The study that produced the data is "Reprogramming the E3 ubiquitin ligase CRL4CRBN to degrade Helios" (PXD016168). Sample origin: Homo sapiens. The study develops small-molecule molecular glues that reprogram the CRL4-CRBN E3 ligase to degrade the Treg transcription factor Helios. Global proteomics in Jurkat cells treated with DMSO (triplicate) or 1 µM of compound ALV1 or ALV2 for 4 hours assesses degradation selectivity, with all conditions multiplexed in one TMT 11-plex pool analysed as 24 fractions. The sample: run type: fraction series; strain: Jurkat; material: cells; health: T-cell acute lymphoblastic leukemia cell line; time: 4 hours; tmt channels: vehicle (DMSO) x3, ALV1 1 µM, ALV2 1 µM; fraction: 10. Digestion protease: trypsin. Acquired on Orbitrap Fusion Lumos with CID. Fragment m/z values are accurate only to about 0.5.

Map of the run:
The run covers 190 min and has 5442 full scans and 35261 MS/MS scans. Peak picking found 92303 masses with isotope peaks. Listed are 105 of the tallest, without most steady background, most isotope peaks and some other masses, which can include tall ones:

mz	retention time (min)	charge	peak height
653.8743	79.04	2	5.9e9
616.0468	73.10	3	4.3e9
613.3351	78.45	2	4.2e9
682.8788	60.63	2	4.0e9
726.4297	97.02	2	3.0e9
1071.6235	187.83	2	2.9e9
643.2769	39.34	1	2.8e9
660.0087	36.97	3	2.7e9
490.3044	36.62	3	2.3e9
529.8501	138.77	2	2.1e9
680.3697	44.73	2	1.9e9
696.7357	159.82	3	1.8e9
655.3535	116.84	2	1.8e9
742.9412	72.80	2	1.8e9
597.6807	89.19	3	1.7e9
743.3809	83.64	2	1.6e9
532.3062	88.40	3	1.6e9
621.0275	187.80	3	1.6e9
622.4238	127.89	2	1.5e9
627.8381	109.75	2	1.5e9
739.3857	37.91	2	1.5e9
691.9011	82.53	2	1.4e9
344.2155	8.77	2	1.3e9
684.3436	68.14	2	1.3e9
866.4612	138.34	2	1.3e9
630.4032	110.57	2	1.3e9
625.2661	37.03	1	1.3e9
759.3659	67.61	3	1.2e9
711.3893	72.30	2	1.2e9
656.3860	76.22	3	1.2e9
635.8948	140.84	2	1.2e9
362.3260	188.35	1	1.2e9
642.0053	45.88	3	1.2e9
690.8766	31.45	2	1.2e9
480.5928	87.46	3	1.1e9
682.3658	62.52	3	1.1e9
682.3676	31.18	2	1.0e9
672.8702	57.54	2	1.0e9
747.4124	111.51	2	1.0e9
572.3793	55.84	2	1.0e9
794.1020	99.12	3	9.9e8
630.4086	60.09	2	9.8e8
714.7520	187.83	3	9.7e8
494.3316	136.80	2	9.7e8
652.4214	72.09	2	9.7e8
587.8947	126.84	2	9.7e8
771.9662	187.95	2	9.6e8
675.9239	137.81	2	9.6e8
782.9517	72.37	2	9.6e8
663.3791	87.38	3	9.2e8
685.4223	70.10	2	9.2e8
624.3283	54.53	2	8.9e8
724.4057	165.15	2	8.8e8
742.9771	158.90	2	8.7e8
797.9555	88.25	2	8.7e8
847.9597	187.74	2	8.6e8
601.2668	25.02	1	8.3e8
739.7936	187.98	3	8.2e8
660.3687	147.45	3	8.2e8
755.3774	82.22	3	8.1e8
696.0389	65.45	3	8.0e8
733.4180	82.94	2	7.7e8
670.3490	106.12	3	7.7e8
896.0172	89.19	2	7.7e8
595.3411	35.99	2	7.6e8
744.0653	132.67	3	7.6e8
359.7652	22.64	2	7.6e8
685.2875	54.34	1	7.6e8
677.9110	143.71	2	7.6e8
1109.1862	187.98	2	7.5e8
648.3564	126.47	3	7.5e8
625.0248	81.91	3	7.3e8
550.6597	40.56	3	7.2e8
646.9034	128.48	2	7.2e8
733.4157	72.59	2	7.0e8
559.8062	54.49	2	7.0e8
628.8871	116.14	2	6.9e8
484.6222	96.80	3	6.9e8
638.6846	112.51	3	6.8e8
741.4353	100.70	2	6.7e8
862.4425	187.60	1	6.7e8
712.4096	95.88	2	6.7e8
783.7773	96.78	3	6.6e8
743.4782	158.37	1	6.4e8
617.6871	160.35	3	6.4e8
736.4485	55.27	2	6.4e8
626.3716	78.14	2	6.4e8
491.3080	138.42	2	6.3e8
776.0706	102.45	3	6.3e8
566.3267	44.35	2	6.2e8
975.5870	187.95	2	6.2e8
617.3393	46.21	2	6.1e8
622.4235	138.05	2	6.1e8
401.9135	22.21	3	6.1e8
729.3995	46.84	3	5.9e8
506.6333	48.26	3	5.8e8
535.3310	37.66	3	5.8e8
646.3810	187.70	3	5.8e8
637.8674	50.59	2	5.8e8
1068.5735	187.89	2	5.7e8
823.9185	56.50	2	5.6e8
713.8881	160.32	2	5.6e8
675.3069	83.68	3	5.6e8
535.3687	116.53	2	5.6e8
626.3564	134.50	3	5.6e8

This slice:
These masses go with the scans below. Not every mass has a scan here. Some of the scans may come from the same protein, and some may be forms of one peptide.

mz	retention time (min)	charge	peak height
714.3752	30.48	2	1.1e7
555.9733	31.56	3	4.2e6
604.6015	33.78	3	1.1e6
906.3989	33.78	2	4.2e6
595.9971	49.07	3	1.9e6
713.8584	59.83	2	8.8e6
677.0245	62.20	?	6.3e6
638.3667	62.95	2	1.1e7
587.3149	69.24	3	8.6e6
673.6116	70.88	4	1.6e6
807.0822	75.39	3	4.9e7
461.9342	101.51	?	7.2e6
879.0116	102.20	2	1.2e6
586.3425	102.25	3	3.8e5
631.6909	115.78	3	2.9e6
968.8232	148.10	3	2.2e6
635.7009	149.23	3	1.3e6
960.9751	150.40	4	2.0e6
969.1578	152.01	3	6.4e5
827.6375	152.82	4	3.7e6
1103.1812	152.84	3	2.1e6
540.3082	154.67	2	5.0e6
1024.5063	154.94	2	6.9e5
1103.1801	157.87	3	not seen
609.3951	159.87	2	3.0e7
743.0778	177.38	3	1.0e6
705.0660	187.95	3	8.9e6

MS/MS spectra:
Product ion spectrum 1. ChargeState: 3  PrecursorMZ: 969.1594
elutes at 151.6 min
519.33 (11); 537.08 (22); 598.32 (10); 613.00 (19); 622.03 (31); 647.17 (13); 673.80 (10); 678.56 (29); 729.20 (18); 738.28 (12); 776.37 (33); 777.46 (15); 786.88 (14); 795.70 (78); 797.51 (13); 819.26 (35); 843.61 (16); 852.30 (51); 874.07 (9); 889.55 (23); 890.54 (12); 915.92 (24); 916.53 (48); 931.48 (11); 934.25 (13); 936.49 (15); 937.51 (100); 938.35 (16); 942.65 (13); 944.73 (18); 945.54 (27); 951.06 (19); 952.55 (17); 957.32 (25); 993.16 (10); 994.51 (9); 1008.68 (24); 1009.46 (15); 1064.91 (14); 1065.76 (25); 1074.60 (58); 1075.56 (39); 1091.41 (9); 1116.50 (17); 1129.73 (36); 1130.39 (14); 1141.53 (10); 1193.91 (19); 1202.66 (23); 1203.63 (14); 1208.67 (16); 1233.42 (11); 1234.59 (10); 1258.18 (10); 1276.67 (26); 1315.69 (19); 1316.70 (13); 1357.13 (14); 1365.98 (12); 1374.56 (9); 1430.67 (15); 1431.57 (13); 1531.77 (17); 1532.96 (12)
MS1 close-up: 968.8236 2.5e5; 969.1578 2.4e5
Peptide call: [+229.1629]-EITSHFQSTLTDIQGQIEQQSER at M+1 - near certain
From: Beta-taxilin (TXLNB, Q8N3L3)
Annotated peaks:
| m/z | ion |
|---|---|
| 519.33 | y4+ |
| 537.08 | b7++ |
| 738.28 | b11++ |
| 776.37 | y6+ |
| 777.46 | y6+ isotope |
| 795.70 | b12++ |
| 797.51 | b5+ |
| 852.30 | b13++ |
| 889.55 | y7+ |
| 890.54 | y7+ isotope |
| 944.73 | b15++ |
| 1008.68 | b16++ |
| 1074.60 | y9+ |
| 1075.56 | y9+ isotope |
| 1129.73 | b18++ |
| 1193.91 | b19++ |
| 1202.66 | y10+ |
| 1203.63 | y10+ isotope |
| 1315.69 | y11+ |
| 1316.70 | y11+ isotope |
| 1365.98 | b22++ |
| 1430.67 | y12+ |
| 1431.57 | y12+ isotope |
| 1531.77 | y13+ |
| 1532.96 | y13+ isotope |

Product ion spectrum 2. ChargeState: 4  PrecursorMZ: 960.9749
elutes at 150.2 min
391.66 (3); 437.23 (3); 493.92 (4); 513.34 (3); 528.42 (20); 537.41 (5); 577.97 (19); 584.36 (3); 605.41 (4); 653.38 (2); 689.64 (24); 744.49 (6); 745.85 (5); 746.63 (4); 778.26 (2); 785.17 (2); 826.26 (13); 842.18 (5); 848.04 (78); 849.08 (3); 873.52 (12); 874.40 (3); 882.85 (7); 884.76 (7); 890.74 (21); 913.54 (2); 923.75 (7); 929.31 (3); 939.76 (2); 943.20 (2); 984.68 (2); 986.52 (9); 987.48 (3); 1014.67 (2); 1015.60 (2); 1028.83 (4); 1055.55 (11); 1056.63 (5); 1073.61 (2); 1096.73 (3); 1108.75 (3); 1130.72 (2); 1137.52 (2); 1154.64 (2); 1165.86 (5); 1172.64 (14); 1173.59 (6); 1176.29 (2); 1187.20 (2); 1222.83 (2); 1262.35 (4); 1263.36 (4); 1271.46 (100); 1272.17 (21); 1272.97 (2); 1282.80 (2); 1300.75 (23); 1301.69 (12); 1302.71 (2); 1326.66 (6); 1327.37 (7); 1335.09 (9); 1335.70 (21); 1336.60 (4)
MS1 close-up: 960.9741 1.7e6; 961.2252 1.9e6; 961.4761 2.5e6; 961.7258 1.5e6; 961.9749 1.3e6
Peptide call: [+229.1629]-APDAC[+57.0215]ELSVQPNGGC[+57.0215]EYLC[+57.0215]LPAPQISSHSPK[+229.1629] - near certain
From: Low-density lipoprotein receptor-related protein 8 (LRP8, Q14114)
Annotated peaks:
| m/z | ion |
|---|---|
| 513.34 | b3+ |
| 584.36 | b4+ |
| 605.41 | y9++ |
| 689.64 | y11++ |
| 744.49 | b5+ |
| 826.26 | y13++ |
| 848.04 | y21+++ |
| 873.52 | b6+ |
| 874.40 | b6+ isotope |
| 890.74 | y22+++ |
| 984.68 | y7+ |
| 986.52 | b7+ |
| 987.48 | b7+ isotope |
| 1028.83 | y16++ |
| 1055.55 | b8-H2O+ |
| 1056.63 | b8-H2O+ isotope |
| 1073.61 | b8+ |
| 1108.75 | y17++ |
| 1165.86 | y19++ |
| 1172.64 | b9+ |
| 1173.59 | b9+ isotope |
| 1176.29 | b19++ |
| 1222.83 | y20++ |
| 1271.46 | y21++ |
| 1272.17 | b21-H2O++ |
| 1282.80 | b10-H2O+ |
| 1300.75 | b10+ |
| 1301.69 | b10+ isotope |
| 1335.09 | y22++ |

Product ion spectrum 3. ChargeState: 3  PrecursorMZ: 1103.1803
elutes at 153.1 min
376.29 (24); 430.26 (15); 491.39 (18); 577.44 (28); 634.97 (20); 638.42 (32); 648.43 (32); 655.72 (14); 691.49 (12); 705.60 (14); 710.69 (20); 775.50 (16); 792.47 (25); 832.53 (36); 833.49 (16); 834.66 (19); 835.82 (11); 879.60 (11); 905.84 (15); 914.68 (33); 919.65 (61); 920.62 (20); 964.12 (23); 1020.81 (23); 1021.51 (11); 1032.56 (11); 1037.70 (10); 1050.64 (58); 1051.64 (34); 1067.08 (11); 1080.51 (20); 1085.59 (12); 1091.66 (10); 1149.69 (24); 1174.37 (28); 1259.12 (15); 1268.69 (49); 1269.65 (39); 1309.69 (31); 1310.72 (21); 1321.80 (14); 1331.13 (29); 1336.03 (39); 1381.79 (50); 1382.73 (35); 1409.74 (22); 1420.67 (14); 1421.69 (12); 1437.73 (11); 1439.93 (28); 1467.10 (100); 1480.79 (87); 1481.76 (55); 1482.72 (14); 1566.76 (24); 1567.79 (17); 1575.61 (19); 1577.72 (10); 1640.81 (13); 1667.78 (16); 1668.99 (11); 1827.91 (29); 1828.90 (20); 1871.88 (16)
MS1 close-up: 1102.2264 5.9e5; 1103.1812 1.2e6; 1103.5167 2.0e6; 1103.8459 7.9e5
Peptide call: [+229.1629]-TVFAGSSC[+57.0215]NDIVC[+57.0215]TEQC[+57.0215]VMSGHFDK[+229.1629] - near certain
From: Autophagy-related protein 16-1 (ATG16L1, Q676U5)
Annotated peaks:
| m/z | ion |
|---|---|
| 376.29 | y1+ |
| 430.26 | b2+ |
| 491.39 | y2+ |
| 577.44 | b3+ |
| 634.97 | b10++ |
| 638.42 | y3+ |
| 648.43 | b4+ |
| 691.49 | b11++ |
| 705.60 | b5+ |
| 775.50 | y4+ |
| 792.47 | b6+ |
| 832.53 | y5+ |
| 833.49 | y5+ isotope |
| 834.66 | y12++ |
| 879.60 | b7+ |
| 914.68 | y13++ |
| 919.65 | y6+ |
| 920.62 | y6+ isotope |
| 964.12 | y14++ |
| 1020.81 | y15++ |
| 1021.51 | b8-H2O+ |
| 1032.56 | y7-H2O+ |
| 1050.64 | y7+ |
| 1051.64 | y7+ isotope |
| 1149.69 | y8+ |
| 1268.69 | b10+ |
| 1269.65 | b10+ isotope |
| 1309.69 | y9+ |
| 1310.72 | y9+ isotope |
| 1321.80 | y21-H2O++ |
| 1336.03 | b22++ |
| 1381.79 | b11+ |
| 1382.73 | b11+ isotope |
| 1420.67 | y10-NH3+ |
| 1421.69 | y10-NH3+ isotope |
| 1437.73 | y10+ |
| 1439.93 | y23++ |
| 1467.10 | b24++ |
| 1480.79 | b12+ |
| 1481.76 | b12+ isotope |
| 1566.76 | y11+ |
| 1567.79 | y11+ isotope |
| 1640.81 | b13+ |
| 1667.78 | y12+ |
| 1827.91 | y13+ |
| 1828.90 | y13+ isotope |

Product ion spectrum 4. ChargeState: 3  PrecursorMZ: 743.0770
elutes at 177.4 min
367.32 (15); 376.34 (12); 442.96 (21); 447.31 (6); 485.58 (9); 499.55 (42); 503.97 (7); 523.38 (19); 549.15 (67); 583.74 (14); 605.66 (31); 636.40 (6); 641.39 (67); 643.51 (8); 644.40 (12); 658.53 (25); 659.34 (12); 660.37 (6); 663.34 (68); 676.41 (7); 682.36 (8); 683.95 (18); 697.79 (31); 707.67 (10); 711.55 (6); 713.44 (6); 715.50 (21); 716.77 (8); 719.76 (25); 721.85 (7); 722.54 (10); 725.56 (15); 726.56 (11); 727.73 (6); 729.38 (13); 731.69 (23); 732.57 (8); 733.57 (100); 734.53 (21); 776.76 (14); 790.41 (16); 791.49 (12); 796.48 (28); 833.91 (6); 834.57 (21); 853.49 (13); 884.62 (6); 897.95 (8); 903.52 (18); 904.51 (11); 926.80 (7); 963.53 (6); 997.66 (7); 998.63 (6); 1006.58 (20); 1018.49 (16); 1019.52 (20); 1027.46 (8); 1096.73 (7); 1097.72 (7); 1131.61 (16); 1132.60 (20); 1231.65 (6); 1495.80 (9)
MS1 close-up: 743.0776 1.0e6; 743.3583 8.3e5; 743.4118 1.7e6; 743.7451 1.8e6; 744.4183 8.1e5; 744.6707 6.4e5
Peptide call: [+229.1629]-RGELAQLVIDLNNQMQR - near certain
From: Autophagy-related protein 16-1 (ATG16L1, Q676U5)
Annotated peaks:
| m/z | ion |
|---|---|
| 442.96 | b6++ |
| 499.55 | b7++ |
| 549.15 | b8++ |
| 605.66 | b9++ |
| 663.34 | b10++ |
| 676.41 | y5+ |
| 719.76 | b11++ |
| 776.76 | b12++ |
| 790.41 | y6+ |
| 884.62 | b6+ |
| 897.95 | b14++ |
| 903.52 | y7+ |
| 904.51 | y7+ isotope |
| 997.66 | b7+ |
| 998.63 | b7+ isotope |
| 1018.49 | y8+ |
| 1027.46 | b16++ |
| 1096.73 | b8+ |
| 1131.61 | y9+ |

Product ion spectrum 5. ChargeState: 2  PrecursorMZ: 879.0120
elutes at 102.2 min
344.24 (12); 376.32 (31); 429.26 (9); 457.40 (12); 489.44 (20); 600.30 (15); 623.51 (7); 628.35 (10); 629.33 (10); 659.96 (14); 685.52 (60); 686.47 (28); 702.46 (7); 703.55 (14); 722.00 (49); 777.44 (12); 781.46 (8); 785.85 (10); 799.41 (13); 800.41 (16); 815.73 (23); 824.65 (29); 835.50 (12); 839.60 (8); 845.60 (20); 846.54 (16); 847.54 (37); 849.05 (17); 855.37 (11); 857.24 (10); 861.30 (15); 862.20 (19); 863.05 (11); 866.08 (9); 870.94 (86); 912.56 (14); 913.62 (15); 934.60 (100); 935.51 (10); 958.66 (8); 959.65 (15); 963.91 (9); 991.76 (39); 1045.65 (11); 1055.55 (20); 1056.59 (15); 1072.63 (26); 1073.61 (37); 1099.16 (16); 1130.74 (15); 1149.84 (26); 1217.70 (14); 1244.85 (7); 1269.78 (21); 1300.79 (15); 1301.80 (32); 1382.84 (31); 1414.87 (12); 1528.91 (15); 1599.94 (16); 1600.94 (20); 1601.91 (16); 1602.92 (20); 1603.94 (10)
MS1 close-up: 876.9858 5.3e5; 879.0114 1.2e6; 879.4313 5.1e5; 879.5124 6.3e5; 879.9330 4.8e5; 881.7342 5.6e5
Peptide call: [+229.1629]-NIGNGNLC[+57.0215]PVLK[+229.1629] - near certain
From: Helicase POLQ-like (HELQ, Q8TDG4)
Annotated peaks:
| m/z | ion |
|---|---|
| 344.24 | b1+ |
| 376.32 | y1+ |
| 457.40 | b2+ |
| 489.44 | y2+ |
| 628.35 | b4+ |
| 685.52 | y4+ |
| 686.47 | y4+ isotope |
| 781.46 | b6-H2O+ |
| 799.41 | b6+ |
| 845.60 | y5+ |
| 870.94 | precursor-NH3++ |
| 912.56 | b7+ |
| 958.66 | y6+ |
| 1055.55 | b8-NH3+ |
| 1056.59 | b8-NH3+ isotope |
| 1072.63 | b8+ or y7+ |
| 1300.79 | y10+ |

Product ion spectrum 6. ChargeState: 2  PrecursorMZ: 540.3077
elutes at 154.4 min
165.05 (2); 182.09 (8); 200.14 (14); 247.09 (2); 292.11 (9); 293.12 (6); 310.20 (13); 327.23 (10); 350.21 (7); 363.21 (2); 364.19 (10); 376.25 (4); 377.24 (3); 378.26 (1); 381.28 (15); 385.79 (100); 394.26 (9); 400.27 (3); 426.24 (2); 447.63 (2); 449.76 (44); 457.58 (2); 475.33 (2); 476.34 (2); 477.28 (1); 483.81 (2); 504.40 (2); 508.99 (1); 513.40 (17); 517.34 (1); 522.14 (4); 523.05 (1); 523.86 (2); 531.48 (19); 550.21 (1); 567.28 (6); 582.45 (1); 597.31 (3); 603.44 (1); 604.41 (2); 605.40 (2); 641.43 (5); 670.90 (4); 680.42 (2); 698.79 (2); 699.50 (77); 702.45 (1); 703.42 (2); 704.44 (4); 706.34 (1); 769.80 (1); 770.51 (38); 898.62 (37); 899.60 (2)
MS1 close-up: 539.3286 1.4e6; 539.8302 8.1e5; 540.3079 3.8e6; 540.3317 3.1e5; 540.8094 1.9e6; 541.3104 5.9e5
Peptide call: [+229.1629]-AVLWAQY - near certain
From: Autophagy-related protein 16-1 (ATG16L1, Q676U5)
Annotated peaks:
| m/z | ion |
|---|---|
| 182.09 | y1+ |
| 292.11 | y2-H2O+ |
| 310.20 | y2+ |
| 363.21 | y3-H2O+ |
| 364.19 | y3-NH3+ |
| 381.28 | y3+ |
| 400.27 | b2+ |
| 513.40 | b3+ |
| 531.48 | precursor-H2O++ |
| 567.28 | y4+ |
| 680.42 | y5+ |
| 699.50 | b4+ |
| 770.51 | b5+ |
| 898.62 | b6+ |
| 899.60 | b6+ isotope |

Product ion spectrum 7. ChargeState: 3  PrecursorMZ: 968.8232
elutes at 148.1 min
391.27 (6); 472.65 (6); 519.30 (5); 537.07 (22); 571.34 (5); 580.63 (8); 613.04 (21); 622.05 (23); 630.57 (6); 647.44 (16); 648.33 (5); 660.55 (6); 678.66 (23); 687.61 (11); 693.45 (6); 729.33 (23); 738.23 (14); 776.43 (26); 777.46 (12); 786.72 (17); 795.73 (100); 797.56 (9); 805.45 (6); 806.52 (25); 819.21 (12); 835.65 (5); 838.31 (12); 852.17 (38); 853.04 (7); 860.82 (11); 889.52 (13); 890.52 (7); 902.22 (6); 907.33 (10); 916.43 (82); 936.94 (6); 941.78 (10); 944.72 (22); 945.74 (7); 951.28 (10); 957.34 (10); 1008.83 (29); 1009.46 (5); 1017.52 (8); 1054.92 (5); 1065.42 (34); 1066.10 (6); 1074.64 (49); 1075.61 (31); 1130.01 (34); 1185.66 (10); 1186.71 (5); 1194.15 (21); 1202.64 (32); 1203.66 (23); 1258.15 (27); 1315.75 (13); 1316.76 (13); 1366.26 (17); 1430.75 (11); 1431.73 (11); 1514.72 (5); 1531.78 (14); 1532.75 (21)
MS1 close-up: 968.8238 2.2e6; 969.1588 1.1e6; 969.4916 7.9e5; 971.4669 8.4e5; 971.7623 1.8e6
Peptide call: [+229.1629]-EITSHFQSTLTDIQGQIEQQSER - near certain
From: Beta-taxilin (TXLNB, Q8N3L3)
Annotated peaks:
| m/z | ion |
|---|---|
| 391.27 | y3+ |
| 519.30 | y4+ |
| 537.07 | b7++ |
| 580.63 | b8++ |
| 647.44 | y5+ |
| 648.33 | y5+ isotope |
| 660.55 | b4+ |
| 687.61 | b10++ |
| 738.23 | b11++ |
| 776.43 | y6+ |
| 777.46 | y6+ isotope |
| 786.72 | b12-H2O++ |
| 795.73 | b12++ |
| 797.56 | b5+ |
| 852.17 | b13++ |
| 889.52 | y7+ |
| 890.52 | y7+ isotope |
| 916.43 | b14++ |
| 944.72 | b15++ or b6+ |
| 1008.83 | b16++ |
| 1017.52 | y8+ |
| 1054.92 | y18++ |
| 1065.42 | b17++ |
| 1074.64 | y9+ |
| 1075.61 | y9+ isotope |
| 1130.01 | b18++ |
| 1185.66 | y10-NH3+ |
| 1186.71 | y10-NH3+ isotope |
| 1202.64 | y10+ |
| 1203.66 | y10+ isotope |
| 1315.75 | y11+ |
| 1316.76 | y11+ isotope |
| 1430.75 | y12+ |
| 1431.73 | y12+ isotope |
| 1514.72 | y13-NH3+ |
| 1531.78 | y13+ |

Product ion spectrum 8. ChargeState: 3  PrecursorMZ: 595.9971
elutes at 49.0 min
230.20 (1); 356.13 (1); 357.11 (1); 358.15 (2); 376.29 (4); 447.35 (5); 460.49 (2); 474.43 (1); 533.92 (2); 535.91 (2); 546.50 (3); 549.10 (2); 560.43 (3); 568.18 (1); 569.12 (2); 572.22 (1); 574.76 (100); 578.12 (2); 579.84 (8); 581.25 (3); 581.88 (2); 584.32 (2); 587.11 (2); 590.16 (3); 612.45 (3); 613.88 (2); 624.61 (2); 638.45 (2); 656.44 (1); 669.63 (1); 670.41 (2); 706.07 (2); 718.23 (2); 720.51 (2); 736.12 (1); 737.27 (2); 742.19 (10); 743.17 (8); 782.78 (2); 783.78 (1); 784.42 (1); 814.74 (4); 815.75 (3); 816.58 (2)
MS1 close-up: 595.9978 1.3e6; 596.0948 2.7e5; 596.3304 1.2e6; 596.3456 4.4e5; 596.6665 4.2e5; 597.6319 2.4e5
Peptide call: [+229.1629]-RLEYQM[+15.9949]C[+57.0215]LAK[+229.1629] - very likely
From: E3 ubiquitin-protein ligase LRSAM1 (LRSAM1, Q6UWE0)
Annotated peaks:
| m/z | ion |
|---|---|
| 376.29 | y1+ |
| 447.35 | y2+ |
| 560.43 | y3+ |
| 579.84 | y7++ |
| 590.16 | precursor-H2O+++ |
| 670.41 | b8++ |

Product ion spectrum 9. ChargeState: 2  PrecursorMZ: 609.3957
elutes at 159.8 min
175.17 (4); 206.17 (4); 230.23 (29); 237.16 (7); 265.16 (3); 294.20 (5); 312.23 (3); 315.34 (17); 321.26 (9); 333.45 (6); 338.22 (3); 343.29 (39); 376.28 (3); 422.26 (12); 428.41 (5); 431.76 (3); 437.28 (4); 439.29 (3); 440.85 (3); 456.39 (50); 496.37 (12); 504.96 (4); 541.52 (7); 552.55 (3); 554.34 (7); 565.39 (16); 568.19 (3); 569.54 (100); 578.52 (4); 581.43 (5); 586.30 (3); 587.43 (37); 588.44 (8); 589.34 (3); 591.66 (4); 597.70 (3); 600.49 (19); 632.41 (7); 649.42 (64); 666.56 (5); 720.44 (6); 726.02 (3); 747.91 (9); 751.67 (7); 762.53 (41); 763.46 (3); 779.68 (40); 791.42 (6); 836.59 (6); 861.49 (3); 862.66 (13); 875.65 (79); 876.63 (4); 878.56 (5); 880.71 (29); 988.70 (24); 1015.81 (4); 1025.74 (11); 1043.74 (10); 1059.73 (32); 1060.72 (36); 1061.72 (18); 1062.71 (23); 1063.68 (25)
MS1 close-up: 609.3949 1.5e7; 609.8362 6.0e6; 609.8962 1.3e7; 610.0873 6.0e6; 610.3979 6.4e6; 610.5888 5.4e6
Peptide call: [+229.1629]-LLLPITYR - near certain
From: Coiled-coil domain-containing protein 106 (CCDC106, Q9BWC9)
Annotated peaks:
| m/z | ion |
|---|---|
| 175.17 | y1+ |
| 315.34 | a1+ |
| 321.26 | y2-NH3+ |
| 338.22 | y2+ |
| 343.29 | b1+ |
| 422.26 | y3-NH3+ |
| 428.41 | a2+ |
| 439.29 | y3+ |
| 456.39 | b2+ |
| 541.52 | a3+ |
| 569.54 | b3+ |
| 600.49 | precursor-H2O++ |
| 632.41 | y5-NH3+ |
| 649.42 | y5+ |
| 666.56 | b4+ |
| 751.67 | a5+ |
| 762.53 | y6+ |
| 763.46 | y6+ isotope |
| 779.68 | b5+ |
| 862.66 | b6-H2O+ |
| 875.65 | y7+ |
| 876.63 | y7+ isotope |
| 880.71 | b6+ |
| 1025.74 | b7-H2O+ |
| 1043.74 | b7+ |

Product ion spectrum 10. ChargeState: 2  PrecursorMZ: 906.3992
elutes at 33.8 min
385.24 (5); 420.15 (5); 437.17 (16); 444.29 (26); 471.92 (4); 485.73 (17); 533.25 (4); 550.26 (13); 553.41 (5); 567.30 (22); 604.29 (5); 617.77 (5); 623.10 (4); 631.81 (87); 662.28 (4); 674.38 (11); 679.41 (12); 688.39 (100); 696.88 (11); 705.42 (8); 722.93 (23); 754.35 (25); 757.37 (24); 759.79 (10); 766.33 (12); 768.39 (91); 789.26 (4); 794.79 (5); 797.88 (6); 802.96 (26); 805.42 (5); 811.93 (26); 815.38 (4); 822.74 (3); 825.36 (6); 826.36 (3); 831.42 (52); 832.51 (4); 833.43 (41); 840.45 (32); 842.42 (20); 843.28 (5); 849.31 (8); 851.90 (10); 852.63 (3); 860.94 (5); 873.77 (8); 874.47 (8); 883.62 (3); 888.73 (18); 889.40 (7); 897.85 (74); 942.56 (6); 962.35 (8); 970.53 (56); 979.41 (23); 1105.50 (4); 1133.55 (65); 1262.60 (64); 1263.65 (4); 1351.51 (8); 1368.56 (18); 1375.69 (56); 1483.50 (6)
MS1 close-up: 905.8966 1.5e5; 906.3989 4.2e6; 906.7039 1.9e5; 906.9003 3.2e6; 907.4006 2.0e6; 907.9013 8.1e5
Peptide call: [+229.1629]-VDC[+57.0215]TQHYELC[+57.0215]SGN - near certain
From: Thioredoxin domain-containing protein 5 (TXNDC5, Q8NBS9)
Annotated peaks:
| m/z | ion |
|---|---|
| 420.15 | y4-NH3+ |
| 437.17 | y4+ |
| 444.29 | b2+ |
| 485.73 | b6++ |
| 533.25 | y5-NH3+ |
| 550.26 | y5+ |
| 567.30 | b7++ |
| 604.29 | b3+ |
| 631.81 | b8++ |
| 662.28 | y6-NH3+ |
| 679.41 | y6+ |
| 688.39 | b9++ |
| 705.42 | b4+ |
| 768.39 | b10++ |
| 805.42 | a5+ |
| 811.93 | b11++ |
| 815.38 | b5-H2O+ |
| 825.36 | y7-NH3+ |
| 826.36 | y7-NH3+ isotope |
| 833.43 | b5+ |
| 840.45 | b12++ |
| 842.42 | y7+ |
| 843.28 | y7+ isotope |
| 897.85 | precursor-H2O++ |
| 942.56 | a6+ |
| 962.35 | y8-NH3+ |
| 970.53 | b6+ |
| 979.41 | y8+ |
| 1105.50 | a7+ |
| 1133.55 | b7+ |
| 1262.60 | b8+ |
| 1263.65 | b8+ isotope |
| 1351.51 | y11-NH3+ |
| 1368.56 | y11+ |
| 1375.69 | b9+ |
| 1483.50 | y12+ |

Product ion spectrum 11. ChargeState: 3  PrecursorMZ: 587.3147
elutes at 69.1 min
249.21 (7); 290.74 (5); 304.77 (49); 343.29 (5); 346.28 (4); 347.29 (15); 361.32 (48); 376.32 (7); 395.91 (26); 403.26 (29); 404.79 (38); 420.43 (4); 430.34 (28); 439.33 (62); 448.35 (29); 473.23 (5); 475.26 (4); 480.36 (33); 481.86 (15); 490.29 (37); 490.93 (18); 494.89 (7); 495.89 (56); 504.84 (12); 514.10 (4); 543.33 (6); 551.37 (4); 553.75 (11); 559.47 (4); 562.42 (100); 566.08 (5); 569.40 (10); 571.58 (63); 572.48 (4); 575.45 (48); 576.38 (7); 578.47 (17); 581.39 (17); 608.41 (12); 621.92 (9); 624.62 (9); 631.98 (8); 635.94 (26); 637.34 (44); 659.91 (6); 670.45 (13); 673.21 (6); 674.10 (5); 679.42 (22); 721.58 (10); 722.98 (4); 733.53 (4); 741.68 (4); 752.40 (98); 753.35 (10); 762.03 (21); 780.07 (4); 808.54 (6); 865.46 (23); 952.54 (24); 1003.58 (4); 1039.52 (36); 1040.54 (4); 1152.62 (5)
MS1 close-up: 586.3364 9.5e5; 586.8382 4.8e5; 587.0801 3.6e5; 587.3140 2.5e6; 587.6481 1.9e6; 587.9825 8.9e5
Peptide call: [+229.1629]-LHQLSSIDFSGGNR - near certain
From: Low-density lipoprotein receptor-related protein 8 (LRP8, Q14114)
Annotated peaks:
| m/z | ion |
|---|---|
| 304.77 | b3++ |
| 343.29 | b1+ |
| 346.28 | y3+ |
| 361.32 | b4++ |
| 403.26 | y4+ |
| 404.79 | b5++ |
| 448.35 | b6++ |
| 480.36 | b2+ |
| 490.29 | y5+ |
| 495.89 | b7-H2O++ |
| 504.84 | b7++ |
| 562.42 | b8++ |
| 581.39 | precursor-H2O+++ |
| 608.41 | b3+ |
| 631.98 | y12-H2O++ |
| 635.94 | b9++ |
| 637.34 | y6+ |
| 670.45 | b10-H2O++ |
| 679.42 | b10++ |
| 721.58 | b4+ |
| 752.40 | y7+ |
| 753.35 | y7+ isotope |
| 808.54 | b5+ |
| 865.46 | y8+ |
| 952.54 | y9+ |
| 1039.52 | y10+ |
| 1040.54 | y10+ isotope |
| 1152.62 | y11+ |

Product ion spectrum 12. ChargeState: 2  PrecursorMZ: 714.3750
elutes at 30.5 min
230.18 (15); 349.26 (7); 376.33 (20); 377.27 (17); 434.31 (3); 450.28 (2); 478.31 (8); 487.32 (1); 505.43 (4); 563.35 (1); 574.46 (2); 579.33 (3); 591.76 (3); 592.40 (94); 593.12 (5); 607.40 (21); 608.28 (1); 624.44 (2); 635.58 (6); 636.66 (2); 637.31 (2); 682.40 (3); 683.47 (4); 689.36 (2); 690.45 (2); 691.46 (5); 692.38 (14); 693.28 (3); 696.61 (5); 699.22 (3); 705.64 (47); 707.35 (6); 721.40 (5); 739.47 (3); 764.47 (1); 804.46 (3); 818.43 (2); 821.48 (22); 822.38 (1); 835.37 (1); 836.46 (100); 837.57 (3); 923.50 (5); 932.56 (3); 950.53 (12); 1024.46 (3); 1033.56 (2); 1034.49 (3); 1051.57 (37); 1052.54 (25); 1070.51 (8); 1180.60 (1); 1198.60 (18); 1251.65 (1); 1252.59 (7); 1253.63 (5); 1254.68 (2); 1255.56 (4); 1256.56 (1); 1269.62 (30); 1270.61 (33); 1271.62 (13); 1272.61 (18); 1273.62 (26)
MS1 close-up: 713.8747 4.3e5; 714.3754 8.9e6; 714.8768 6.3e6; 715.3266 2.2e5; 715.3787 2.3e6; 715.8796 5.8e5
Peptide call: [+229.1629]-FTENDSEK[+229.1629] - near certain
From: Beta-catenin-like protein 1 (CTNNBL1, Q8WYA6)
Annotated peaks:
| m/z | ion |
|---|---|
| 349.26 | a1+ |
| 376.33 | y1+ |
| 377.27 | b1+ |
| 450.28 | a2+ |
| 478.31 | b2+ |
| 487.32 | y2-H2O+ |
| 505.43 | y2+ |
| 574.46 | y3-H2O+ |
| 579.33 | a3+ |
| 592.40 | y3+ |
| 607.40 | b3+ |
| 608.28 | b3+ isotope |
| 689.36 | y4-H2O+ |
| 705.64 | precursor-H2O++ |
| 707.35 | y4+ |
| 721.40 | b4+ |
| 804.46 | y5-NH3+ |
| 818.43 | b5-H2O+ |
| 821.48 | y5+ |
| 822.38 | y5+ isotope |
| 836.46 | b5+ |
| 837.57 | b5+ isotope |
| 923.50 | b6+ |
| 932.56 | y6-H2O+ |
| 950.53 | y6+ |
| 1033.56 | y7-H2O+ |
| 1051.57 | y7+ |
| 1052.54 | b7+ |

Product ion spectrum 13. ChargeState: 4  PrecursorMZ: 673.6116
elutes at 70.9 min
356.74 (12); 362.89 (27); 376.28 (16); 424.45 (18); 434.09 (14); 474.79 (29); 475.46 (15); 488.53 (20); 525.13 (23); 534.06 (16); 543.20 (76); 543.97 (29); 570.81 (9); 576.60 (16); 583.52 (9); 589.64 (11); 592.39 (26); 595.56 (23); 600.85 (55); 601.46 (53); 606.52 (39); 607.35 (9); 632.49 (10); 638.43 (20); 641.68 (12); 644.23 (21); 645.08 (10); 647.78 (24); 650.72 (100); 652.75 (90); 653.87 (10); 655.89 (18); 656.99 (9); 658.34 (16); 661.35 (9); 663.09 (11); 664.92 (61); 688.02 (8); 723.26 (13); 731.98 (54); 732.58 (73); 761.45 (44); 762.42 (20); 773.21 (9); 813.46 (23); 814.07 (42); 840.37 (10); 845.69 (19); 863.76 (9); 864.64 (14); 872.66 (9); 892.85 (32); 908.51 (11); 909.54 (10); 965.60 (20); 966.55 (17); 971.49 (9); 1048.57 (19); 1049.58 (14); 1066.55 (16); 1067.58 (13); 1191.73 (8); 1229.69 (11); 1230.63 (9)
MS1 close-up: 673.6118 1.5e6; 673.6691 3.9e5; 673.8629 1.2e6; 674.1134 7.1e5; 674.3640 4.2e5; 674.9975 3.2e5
Peptide call: [+229.1629]-VESSEFGTYYVDHTNK[+229.1629]K[+229.1629] - near certain
From: Protein salvador homolog 1 (SAV1, Q9H4B6)
Annotated peaks:
| m/z | ion |
|---|---|
| 376.28 | y1+ |
| 424.45 | y3++ |
| 488.53 | y8+++ |
| 534.06 | b8++ |
| 576.60 | y10+++ |
| 595.56 | y11+++ |
| 600.85 | y6++ |
| 606.52 | b9-H2O++ |
| 632.49 | b4+ |
| 650.72 | y7++ |
| 731.98 | y8++ |
| 761.45 | b5+ |
| 762.42 | b5+ isotope |
| 813.46 | y9++ |
| 872.66 | b13++ |
| 892.85 | y11++ |
| 908.51 | b6+ |
| 965.60 | b7+ |
| 1066.55 | b8+ |
| 1067.58 | b8+ isotope |
| 1229.69 | b9+ |
| 1230.63 | b9+ isotope |

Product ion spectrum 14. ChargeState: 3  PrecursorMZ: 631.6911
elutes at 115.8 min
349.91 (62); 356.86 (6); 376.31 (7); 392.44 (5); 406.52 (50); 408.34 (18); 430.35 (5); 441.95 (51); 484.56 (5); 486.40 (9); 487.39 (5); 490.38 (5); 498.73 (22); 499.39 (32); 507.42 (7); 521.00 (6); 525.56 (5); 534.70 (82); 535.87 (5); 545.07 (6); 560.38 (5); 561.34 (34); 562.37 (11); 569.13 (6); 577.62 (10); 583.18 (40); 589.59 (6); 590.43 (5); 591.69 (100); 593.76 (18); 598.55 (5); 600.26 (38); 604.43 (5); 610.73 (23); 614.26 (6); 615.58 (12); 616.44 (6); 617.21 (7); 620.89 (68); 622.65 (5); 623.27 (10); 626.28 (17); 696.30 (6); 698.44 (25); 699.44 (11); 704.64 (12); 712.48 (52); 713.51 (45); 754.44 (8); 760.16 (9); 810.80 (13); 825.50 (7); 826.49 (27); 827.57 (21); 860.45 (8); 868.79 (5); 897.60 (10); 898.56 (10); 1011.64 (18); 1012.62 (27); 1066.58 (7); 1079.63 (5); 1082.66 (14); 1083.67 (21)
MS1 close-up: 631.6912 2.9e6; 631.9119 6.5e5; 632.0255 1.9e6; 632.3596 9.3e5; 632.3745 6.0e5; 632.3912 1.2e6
Peptide call: [+229.1629]-SLMHLANANPEVLVR - near certain
From: Helicase POLQ-like (HELQ, Q8TDG4)
Annotated peaks:
| m/z | ion |
|---|---|
| 349.91 | b4++ |
| 356.86 | y6++ |
| 406.52 | b5++ |
| 430.35 | b2+ |
| 441.95 | b6++ |
| 486.40 | y4+ |
| 498.73 | b7++ |
| 534.70 | b8++ |
| 561.34 | b3+ |
| 562.37 | b3+ isotope |
| 591.69 | b9++ |
| 598.55 | y11++ |
| 698.44 | b4+ |
| 699.44 | b4+ isotope |
| 704.64 | b11++ |
| 712.48 | y6+ |
| 810.80 | b13++ |
| 826.49 | y7+ |
| 897.60 | y8+ |
| 1011.64 | y9+ |
| 1082.66 | y10+ |

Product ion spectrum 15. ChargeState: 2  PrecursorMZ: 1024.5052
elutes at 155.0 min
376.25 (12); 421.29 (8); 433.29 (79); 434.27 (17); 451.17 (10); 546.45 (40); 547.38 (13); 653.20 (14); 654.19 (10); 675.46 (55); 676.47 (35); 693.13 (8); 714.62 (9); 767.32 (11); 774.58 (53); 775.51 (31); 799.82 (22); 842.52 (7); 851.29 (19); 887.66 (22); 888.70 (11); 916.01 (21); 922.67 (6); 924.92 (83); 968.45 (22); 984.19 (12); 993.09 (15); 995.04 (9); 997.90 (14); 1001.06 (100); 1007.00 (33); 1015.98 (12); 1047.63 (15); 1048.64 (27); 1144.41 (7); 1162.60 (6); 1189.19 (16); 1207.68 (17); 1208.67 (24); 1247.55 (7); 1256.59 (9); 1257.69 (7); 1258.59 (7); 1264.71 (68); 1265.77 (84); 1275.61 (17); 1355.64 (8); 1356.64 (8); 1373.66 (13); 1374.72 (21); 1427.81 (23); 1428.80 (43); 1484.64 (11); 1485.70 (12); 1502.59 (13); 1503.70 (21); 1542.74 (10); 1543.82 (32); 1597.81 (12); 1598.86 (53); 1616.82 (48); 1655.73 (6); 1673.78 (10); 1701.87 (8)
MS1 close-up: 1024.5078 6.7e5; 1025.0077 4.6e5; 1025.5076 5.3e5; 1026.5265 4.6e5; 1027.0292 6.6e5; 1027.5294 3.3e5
Peptide call: ISFGTDYGC[+57.0215]C[+57.0215]IVELGK[+229.1629] - near certain
From: Exosome complex component RRP45 (EXOSC9, Q06265)
Annotated peaks:
| m/z | ion |
|---|---|
| 376.25 | y1+ |
| 433.29 | y2+ |
| 434.27 | y2+ isotope |
| 546.45 | y3+ |
| 547.38 | y3+ isotope |
| 675.46 | y4+ |
| 714.62 | y10++ |
| 774.58 | y5+ |
| 775.51 | y5+ isotope |
| 851.29 | y13++ |
| 887.66 | y6+ |
| 888.70 | y6+ isotope |
| 924.92 | y14++ |
| 1047.63 | y7+ |
| 1144.41 | b10-NH3+ |
| 1207.68 | y8+ |
| 1247.55 | y9-NH3+ |
| 1256.59 | b11-H2O+ |
| 1257.69 | b11-H2O+ isotope |
| 1264.71 | y9+ |
| 1355.64 | b12-H2O+ |
| 1373.66 | b12+ |
| 1427.81 | y10+ |
| 1484.64 | b13-H2O+ |
| 1502.59 | b13+ |
| 1542.74 | y11+ |
| 1597.81 | b14-H2O+ |
| 1655.73 | b15-NH3+ |

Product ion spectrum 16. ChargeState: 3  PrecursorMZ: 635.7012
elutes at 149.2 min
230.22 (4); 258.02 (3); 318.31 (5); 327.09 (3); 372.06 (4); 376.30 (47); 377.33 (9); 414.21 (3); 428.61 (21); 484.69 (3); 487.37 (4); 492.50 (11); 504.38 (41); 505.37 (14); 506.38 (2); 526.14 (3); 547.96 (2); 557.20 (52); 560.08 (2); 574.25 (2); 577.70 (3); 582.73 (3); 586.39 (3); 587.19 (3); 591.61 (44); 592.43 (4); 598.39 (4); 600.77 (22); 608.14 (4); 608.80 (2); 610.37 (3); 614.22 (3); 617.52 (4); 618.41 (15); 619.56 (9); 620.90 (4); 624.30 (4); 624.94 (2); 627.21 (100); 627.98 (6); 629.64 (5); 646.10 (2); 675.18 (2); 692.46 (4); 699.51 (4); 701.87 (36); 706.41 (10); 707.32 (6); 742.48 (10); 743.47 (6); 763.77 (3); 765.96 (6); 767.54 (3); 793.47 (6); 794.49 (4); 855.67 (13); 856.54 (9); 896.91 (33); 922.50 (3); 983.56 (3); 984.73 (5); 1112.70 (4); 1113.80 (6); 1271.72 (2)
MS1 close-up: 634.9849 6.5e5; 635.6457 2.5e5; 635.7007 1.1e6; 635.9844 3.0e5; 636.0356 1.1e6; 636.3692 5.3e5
Peptide call: [+229.1629]-AISQILQESAMQK[+229.1629] - near certain
From: E3 ubiquitin-protein ligase LRSAM1 (LRSAM1, Q6UWE0)
Annotated peaks:
| m/z | ion |
|---|---|
| 318.31 | y3++ |
| 376.30 | y1+ |
| 377.33 | y1+ isotope |
| 428.61 | b6++ |
| 487.37 | y2-NH3+ |
| 492.50 | b7++ |
| 504.38 | y2+ |
| 505.37 | y2+ isotope |
| 557.20 | b8++ |
| 591.61 | b9-H2O++ |
| 600.77 | b9++ |
| 618.41 | y3-NH3+ |
| 627.21 | b10-H2O++ |
| 701.87 | b11++ |
| 706.41 | y4+ |
| 707.32 | y4+ isotope |
| 742.48 | b5+ |
| 743.47 | b5+ isotope |
| 793.47 | y5+ |
| 794.49 | y5+ isotope |
| 855.67 | b6+ |
| 856.54 | b6+ isotope |
| 922.50 | y6+ |
| 983.56 | b7+ |
| 1112.70 | b8+ |

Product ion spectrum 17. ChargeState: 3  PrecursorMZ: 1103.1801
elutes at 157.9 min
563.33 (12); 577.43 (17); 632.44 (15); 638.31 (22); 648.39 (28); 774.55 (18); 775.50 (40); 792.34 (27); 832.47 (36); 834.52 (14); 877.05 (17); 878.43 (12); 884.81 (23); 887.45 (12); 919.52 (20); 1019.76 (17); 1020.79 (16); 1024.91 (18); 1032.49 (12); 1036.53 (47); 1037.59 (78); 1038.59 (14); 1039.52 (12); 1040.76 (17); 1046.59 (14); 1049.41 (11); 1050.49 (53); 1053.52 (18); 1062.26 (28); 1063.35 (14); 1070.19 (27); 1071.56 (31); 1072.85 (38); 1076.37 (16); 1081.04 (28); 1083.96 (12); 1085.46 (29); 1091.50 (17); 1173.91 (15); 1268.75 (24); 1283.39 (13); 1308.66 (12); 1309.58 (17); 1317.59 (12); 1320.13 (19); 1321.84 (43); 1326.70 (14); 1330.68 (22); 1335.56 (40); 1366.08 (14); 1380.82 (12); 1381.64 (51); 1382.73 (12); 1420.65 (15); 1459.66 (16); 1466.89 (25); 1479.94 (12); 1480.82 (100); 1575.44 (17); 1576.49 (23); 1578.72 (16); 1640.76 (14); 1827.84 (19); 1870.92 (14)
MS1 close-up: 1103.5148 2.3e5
The same precursor as scan 3, but 5 min later. Shared peaks include that scan's y3+, y4+, y5+, y6+, y7+, y9+, y12++ and y13+.
Peptide call: [+229.1629]-TVFAGSSC[+57.0215]NDIVC[+57.0215]TEQC[+57.0215]VMSGHFDK[+229.1629] - near certain
From: Autophagy-related protein 16-1 (ATG16L1, Q676U5)
Annotated peaks:
| m/z | ion |
|---|---|
| 577.43 | b3+ |
| 638.31 | y3+ |
| 648.39 | b4+ |
| 775.50 | y4+ |
| 792.34 | b6+ |
| 832.47 | y5+ |
| 834.52 | y12++ |
| 919.52 | y6+ |
| 1032.49 | y7-H2O+ |
| 1050.49 | y7+ |
| 1268.75 | b10+ |
| 1309.58 | y9+ |
| 1326.70 | b22-H2O++ |
| 1330.68 | y21++ |
| 1335.56 | b22++ |
| 1366.08 | y22++ |
| 1381.64 | b11+ |
| 1382.73 | b11+ isotope |
| 1420.65 | y10-NH3+ |
| 1466.89 | b24++ |
| 1480.82 | b12+ |
| 1640.76 | b13+ |
| 1827.84 | y13+ |
| 1870.92 | b15+ |

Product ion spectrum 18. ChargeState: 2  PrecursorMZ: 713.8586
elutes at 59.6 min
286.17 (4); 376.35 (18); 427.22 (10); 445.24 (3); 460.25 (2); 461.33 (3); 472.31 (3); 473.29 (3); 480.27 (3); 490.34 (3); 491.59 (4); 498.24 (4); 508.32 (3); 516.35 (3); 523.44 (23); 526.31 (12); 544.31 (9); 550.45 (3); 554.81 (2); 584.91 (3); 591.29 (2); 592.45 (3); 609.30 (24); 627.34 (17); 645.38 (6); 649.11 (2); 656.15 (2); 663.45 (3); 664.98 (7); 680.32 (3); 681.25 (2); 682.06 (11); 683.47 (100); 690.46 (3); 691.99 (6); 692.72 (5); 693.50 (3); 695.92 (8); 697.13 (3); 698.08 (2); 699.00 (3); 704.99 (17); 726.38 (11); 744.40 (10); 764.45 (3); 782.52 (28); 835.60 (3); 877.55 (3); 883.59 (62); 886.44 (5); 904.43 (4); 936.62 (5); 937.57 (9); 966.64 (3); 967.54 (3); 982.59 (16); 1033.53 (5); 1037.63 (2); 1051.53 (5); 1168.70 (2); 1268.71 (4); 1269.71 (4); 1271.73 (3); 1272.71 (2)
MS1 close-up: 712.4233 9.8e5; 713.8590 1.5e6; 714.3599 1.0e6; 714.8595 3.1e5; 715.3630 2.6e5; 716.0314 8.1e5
Peptide call: EEGEVTVC[+57.0215]FK[+229.1629] - near certain
From: Dynactin subunit 4 (DCTN4, Q9UJW0)
Annotated peaks:
| m/z | ion |
|---|---|
| 376.35 | y1+ |
| 427.22 | b4-H2O+ |
| 445.24 | b4+ |
| 516.35 | a5+ |
| 523.44 | y2+ |
| 526.31 | b5-H2O+ |
| 544.31 | b5+ |
| 584.91 | y8++ |
| 627.34 | b6-H2O+ |
| 645.38 | b6+ |
| 683.47 | y3+ |
| 704.99 | precursor-H2O++ |
| 726.38 | b7-H2O+ |
| 744.40 | b7+ |
| 764.45 | y4-H2O+ |
| 782.52 | y4+ |
| 883.59 | y5+ |
| 886.44 | b8-H2O+ |
| 904.43 | b8+ |
| 982.59 | y6+ |
| 1033.53 | b9-H2O+ |
| 1051.53 | b9+ |
| 1168.70 | y8+ |

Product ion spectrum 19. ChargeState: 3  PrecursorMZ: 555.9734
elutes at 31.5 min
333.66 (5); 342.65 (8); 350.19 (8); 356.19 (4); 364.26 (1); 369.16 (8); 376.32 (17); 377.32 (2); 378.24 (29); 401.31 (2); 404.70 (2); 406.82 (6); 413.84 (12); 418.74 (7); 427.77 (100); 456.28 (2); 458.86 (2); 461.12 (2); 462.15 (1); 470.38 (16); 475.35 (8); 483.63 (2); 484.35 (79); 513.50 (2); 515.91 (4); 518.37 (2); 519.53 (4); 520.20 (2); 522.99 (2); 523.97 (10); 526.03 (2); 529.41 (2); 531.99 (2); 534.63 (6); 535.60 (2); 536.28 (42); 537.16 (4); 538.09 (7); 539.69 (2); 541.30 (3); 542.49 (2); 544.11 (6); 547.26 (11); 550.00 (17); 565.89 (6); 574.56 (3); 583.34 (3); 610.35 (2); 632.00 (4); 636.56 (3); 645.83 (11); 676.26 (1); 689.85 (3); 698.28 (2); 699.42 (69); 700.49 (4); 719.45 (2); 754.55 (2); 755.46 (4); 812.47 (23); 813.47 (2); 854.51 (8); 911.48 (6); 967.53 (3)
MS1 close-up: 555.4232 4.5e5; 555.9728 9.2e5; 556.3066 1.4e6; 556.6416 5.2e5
Peptide call: [+229.1629]-ESHTAVIYC[+57.0215]K[+229.1629] - near certain
From: Host cell factor 2 (HCFC2, Q9Y5Z7)
Annotated peaks:
| m/z | ion |
|---|---|
| 342.65 | b4++ |
| 350.19 | y3++ |
| 376.32 | y1+ |
| 377.32 | y1+ isotope |
| 378.24 | b5++ |
| 427.77 | b6++ |
| 456.28 | y5++ |
| 484.35 | b7++ |
| 536.28 | y2+ |
| 537.16 | y2+ isotope |
| 550.00 | precursor-H2O+++ |
| 565.89 | b8++ |
| 583.34 | b3+ |
| 699.42 | y3+ |
| 700.49 | y3+ isotope |
| 755.46 | b5+ |
| 812.47 | y4+ |
| 813.47 | y4+ isotope |
| 854.51 | b6+ |
| 911.48 | y5+ |
| 967.53 | b7+ |

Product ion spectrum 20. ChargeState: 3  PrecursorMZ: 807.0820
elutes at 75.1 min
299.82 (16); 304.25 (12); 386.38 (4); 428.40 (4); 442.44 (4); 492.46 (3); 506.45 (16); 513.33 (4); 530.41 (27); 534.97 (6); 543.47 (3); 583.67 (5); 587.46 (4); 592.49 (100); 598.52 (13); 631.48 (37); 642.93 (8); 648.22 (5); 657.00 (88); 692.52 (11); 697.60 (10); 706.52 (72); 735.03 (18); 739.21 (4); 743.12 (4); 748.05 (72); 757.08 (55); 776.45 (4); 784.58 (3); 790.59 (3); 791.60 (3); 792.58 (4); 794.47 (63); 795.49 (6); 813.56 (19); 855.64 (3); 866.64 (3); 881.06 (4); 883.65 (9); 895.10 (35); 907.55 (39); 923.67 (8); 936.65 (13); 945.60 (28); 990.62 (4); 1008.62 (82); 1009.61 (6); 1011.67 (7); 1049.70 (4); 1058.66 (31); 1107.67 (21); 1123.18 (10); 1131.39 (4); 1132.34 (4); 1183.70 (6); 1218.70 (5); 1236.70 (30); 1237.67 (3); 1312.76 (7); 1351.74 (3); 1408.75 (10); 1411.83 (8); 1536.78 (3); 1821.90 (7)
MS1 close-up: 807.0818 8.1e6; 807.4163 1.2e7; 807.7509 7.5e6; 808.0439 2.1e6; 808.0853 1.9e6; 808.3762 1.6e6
Peptide call: [+229.1629]-RPDVSVQGDEVTLYTPEER - near certain
From: Exosome complex component RRP45 (EXOSC9, Q06265)
Annotated peaks:
| m/z | ion |
|---|---|
| 299.82 | b3++ |
| 304.25 | y2+ |
| 386.38 | b1+ |
| 442.44 | b6++ |
| 506.45 | b7++ |
| 513.33 | y4-NH3+ |
| 530.41 | y4+ |
| 534.97 | b8++ |
| 592.49 | b9++ |
| 598.52 | b3+ |
| 631.48 | y5+ |
| 657.00 | b10++ |
| 697.60 | b4+ or b11-H2O++ |
| 706.52 | b11++ |
| 748.05 | b12-H2O++ |
| 757.08 | b12++ |
| 776.45 | y6-H2O+ |
| 784.58 | b5+ |
| 794.47 | y6+ |
| 795.49 | y6+ isotope |
| 813.56 | b13++ |
| 855.64 | a6+ |
| 866.64 | b6-NH3+ |
| 883.65 | b6+ |
| 895.10 | b14++ |
| 907.55 | y7+ |
| 936.65 | b15-H2O++ |
| 945.60 | b15++ |
| 990.62 | y8-H2O+ |
| 1008.62 | y8+ |
| 1009.61 | y8+ isotope |
| 1011.67 | b7+ |
| 1049.70 | b17-H2O++ |
| 1058.66 | b17++ |
| 1107.67 | y9+ |
| 1123.18 | b18++ |
| 1183.70 | b9+ |
| 1218.70 | y10-H2O+ |
| 1236.70 | y10+ |
| 1237.67 | y10+ isotope |
| 1312.76 | b10+ |
| 1351.74 | y11+ |
| 1408.75 | y12+ |
| 1411.83 | b11+ |
| 1536.78 | y13+ |
| 1821.90 | y16+ |

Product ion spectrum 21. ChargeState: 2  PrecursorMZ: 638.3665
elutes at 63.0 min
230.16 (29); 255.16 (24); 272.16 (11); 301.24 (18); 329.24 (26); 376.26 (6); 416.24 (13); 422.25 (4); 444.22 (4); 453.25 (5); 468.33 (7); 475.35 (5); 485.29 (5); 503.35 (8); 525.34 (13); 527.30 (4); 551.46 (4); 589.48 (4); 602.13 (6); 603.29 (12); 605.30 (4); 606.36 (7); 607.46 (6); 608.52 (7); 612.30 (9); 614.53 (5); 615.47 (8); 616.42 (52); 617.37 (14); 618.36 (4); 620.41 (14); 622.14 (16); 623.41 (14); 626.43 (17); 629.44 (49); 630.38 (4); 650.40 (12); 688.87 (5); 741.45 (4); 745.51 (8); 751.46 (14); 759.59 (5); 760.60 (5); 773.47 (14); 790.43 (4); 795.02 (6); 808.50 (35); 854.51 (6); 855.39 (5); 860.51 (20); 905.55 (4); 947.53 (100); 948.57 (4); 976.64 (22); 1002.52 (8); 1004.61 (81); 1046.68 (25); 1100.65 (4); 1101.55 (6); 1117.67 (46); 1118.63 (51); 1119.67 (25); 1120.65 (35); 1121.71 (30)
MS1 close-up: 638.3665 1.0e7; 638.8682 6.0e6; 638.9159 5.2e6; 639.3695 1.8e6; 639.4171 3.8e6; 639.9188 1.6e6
Peptide call: [+229.1629]-VSSFTGPVPR - near certain
From: Host cell factor 2 (HCFC2, Q9Y5Z7)
Annotated peaks:
| m/z | ion |
|---|---|
| 255.16 | y2-NH3+ |
| 272.16 | y2+ |
| 301.24 | a1+ |
| 329.24 | b1+ |
| 416.24 | b2+ |
| 468.33 | y4+ |
| 475.35 | a3+ |
| 485.29 | b3-H2O+ |
| 503.35 | b3+ |
| 525.34 | y5+ |
| 608.52 | y6-H2O+ |
| 626.43 | y6+ |
| 629.44 | precursor-H2O++ |
| 650.40 | b4+ |
| 751.46 | b5+ |
| 773.47 | y7+ |
| 790.43 | b6-H2O+ |
| 808.50 | b6+ |
| 860.51 | y8+ |
| 905.55 | b7+ |
| 947.53 | y9+ |
| 948.57 | y9+ isotope |
| 976.64 | a8+ |
| 1004.61 | b8+ |
| 1101.55 | b9+ |

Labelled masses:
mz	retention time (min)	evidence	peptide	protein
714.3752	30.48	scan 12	[+229.1629]-FTENDSEK[+229.1629]	CTNNBL1
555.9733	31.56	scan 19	[+229.1629]-ESHTAVIYC[+57.0215]K[+229.1629]	HCFC2
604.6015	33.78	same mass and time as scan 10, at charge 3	[+229.1629]-VDC[+57.0215]TQHYELC[+57.0215]SGN	TXNDC5
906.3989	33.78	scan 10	[+229.1629]-VDC[+57.0215]TQHYELC[+57.0215]SGN	TXNDC5
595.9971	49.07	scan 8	[+229.1629]-RLEYQM[+15.9949]C[+57.0215]LAK[+229.1629]	LRSAM1
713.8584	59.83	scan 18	EEGEVTVC[+57.0215]FK[+229.1629]	DCTN4
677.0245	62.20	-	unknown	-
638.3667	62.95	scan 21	[+229.1629]-VSSFTGPVPR	HCFC2
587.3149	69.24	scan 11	[+229.1629]-LHQLSSIDFSGGNR	LRP8
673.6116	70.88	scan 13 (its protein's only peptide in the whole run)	[+229.1629]-VESSEFGTYYVDHTNK[+229.1629]K[+229.1629]	SAV1 (rests on one peptide)
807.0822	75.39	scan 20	[+229.1629]-RPDVSVQGDEVTLYTPEER	EXOSC9
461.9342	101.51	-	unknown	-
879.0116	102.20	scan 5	[+229.1629]-NIGNGNLC[+57.0215]PVLK[+229.1629]	HELQ
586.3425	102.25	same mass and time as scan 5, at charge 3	[+229.1629]-NIGNGNLC[+57.0215]PVLK[+229.1629]	HELQ
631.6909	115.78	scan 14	[+229.1629]-SLMHLANANPEVLVR	HELQ
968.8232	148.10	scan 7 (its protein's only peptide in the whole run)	[+229.1629]-EITSHFQSTLTDIQGQIEQQSER	TXLNB (rests on one peptide)
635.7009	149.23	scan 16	[+229.1629]-AISQILQESAMQK[+229.1629]	LRSAM1
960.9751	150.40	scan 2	[+229.1629]-APDAC[+57.0215]ELSVQPNGGC[+57.0215]EYLC[+57.0215]LPAPQISSHSPK[+229.1629]	LRP8
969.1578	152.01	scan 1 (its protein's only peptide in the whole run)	[+229.1629]-EITSHFQSTLTDIQGQIEQQSER at M+1	TXLNB (rests on one peptide)
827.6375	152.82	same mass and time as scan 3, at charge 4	[+229.1629]-TVFAGSSC[+57.0215]NDIVC[+57.0215]TEQC[+57.0215]VMSGHFDK[+229.1629]	ATG16L1
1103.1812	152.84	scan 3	[+229.1629]-TVFAGSSC[+57.0215]NDIVC[+57.0215]TEQC[+57.0215]VMSGHFDK[+229.1629]	ATG16L1
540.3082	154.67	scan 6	[+229.1629]-AVLWAQY	ATG16L1
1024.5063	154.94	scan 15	ISFGTDYGC[+57.0215]C[+57.0215]IVELGK[+229.1629]	EXOSC9
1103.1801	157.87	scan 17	[+229.1629]-TVFAGSSC[+57.0215]NDIVC[+57.0215]TEQC[+57.0215]VMSGHFDK[+229.1629]	ATG16L1
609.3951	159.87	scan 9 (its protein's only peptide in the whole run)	[+229.1629]-LLLPITYR	CCDC106 (rests on one peptide)
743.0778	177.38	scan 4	[+229.1629]-RGELAQLVIDLNNQMQR	ATG16L1
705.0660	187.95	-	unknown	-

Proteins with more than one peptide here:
- Scans 2 and 11: 2 peptides of Low-density lipoprotein receptor-related protein 8 (LRP8, Q14114). These scans cover residues 605-618 and 686-716 of its 963 residues.
- Scans 3, 4, 6 and 17: 3 peptides of Autophagy-related protein 16-1 (ATG16L1, Q676U5). These scans cover residues 103-119, 445-469 and 601-607 of its 607 residues.
- Scans 5 and 14: 2 peptides of Helicase POLQ-like (HELQ, Q8TDG4). These scans cover residues 622-633 and 1034-1048 of its 1101 residues.
- Scans 8 and 16: 2 peptides of E3 ubiquitin-protein ligase LRSAM1 (LRSAM1, Q6UWE0). These scans cover residues 17-26 and 442-454 of its 723 residues.
- Scans 15 and 20: 2 peptides of Exosome complex component RRP45 (EXOSC9, Q06265). These scans cover residues 37-52 and 162-180 of its 439 residues.
- Scans 19 and 21: 2 peptides of Host cell factor 2 (HCFC2, Q9Y5Z7). These scans cover residues 12-21 and 191-200 of its 792 residues.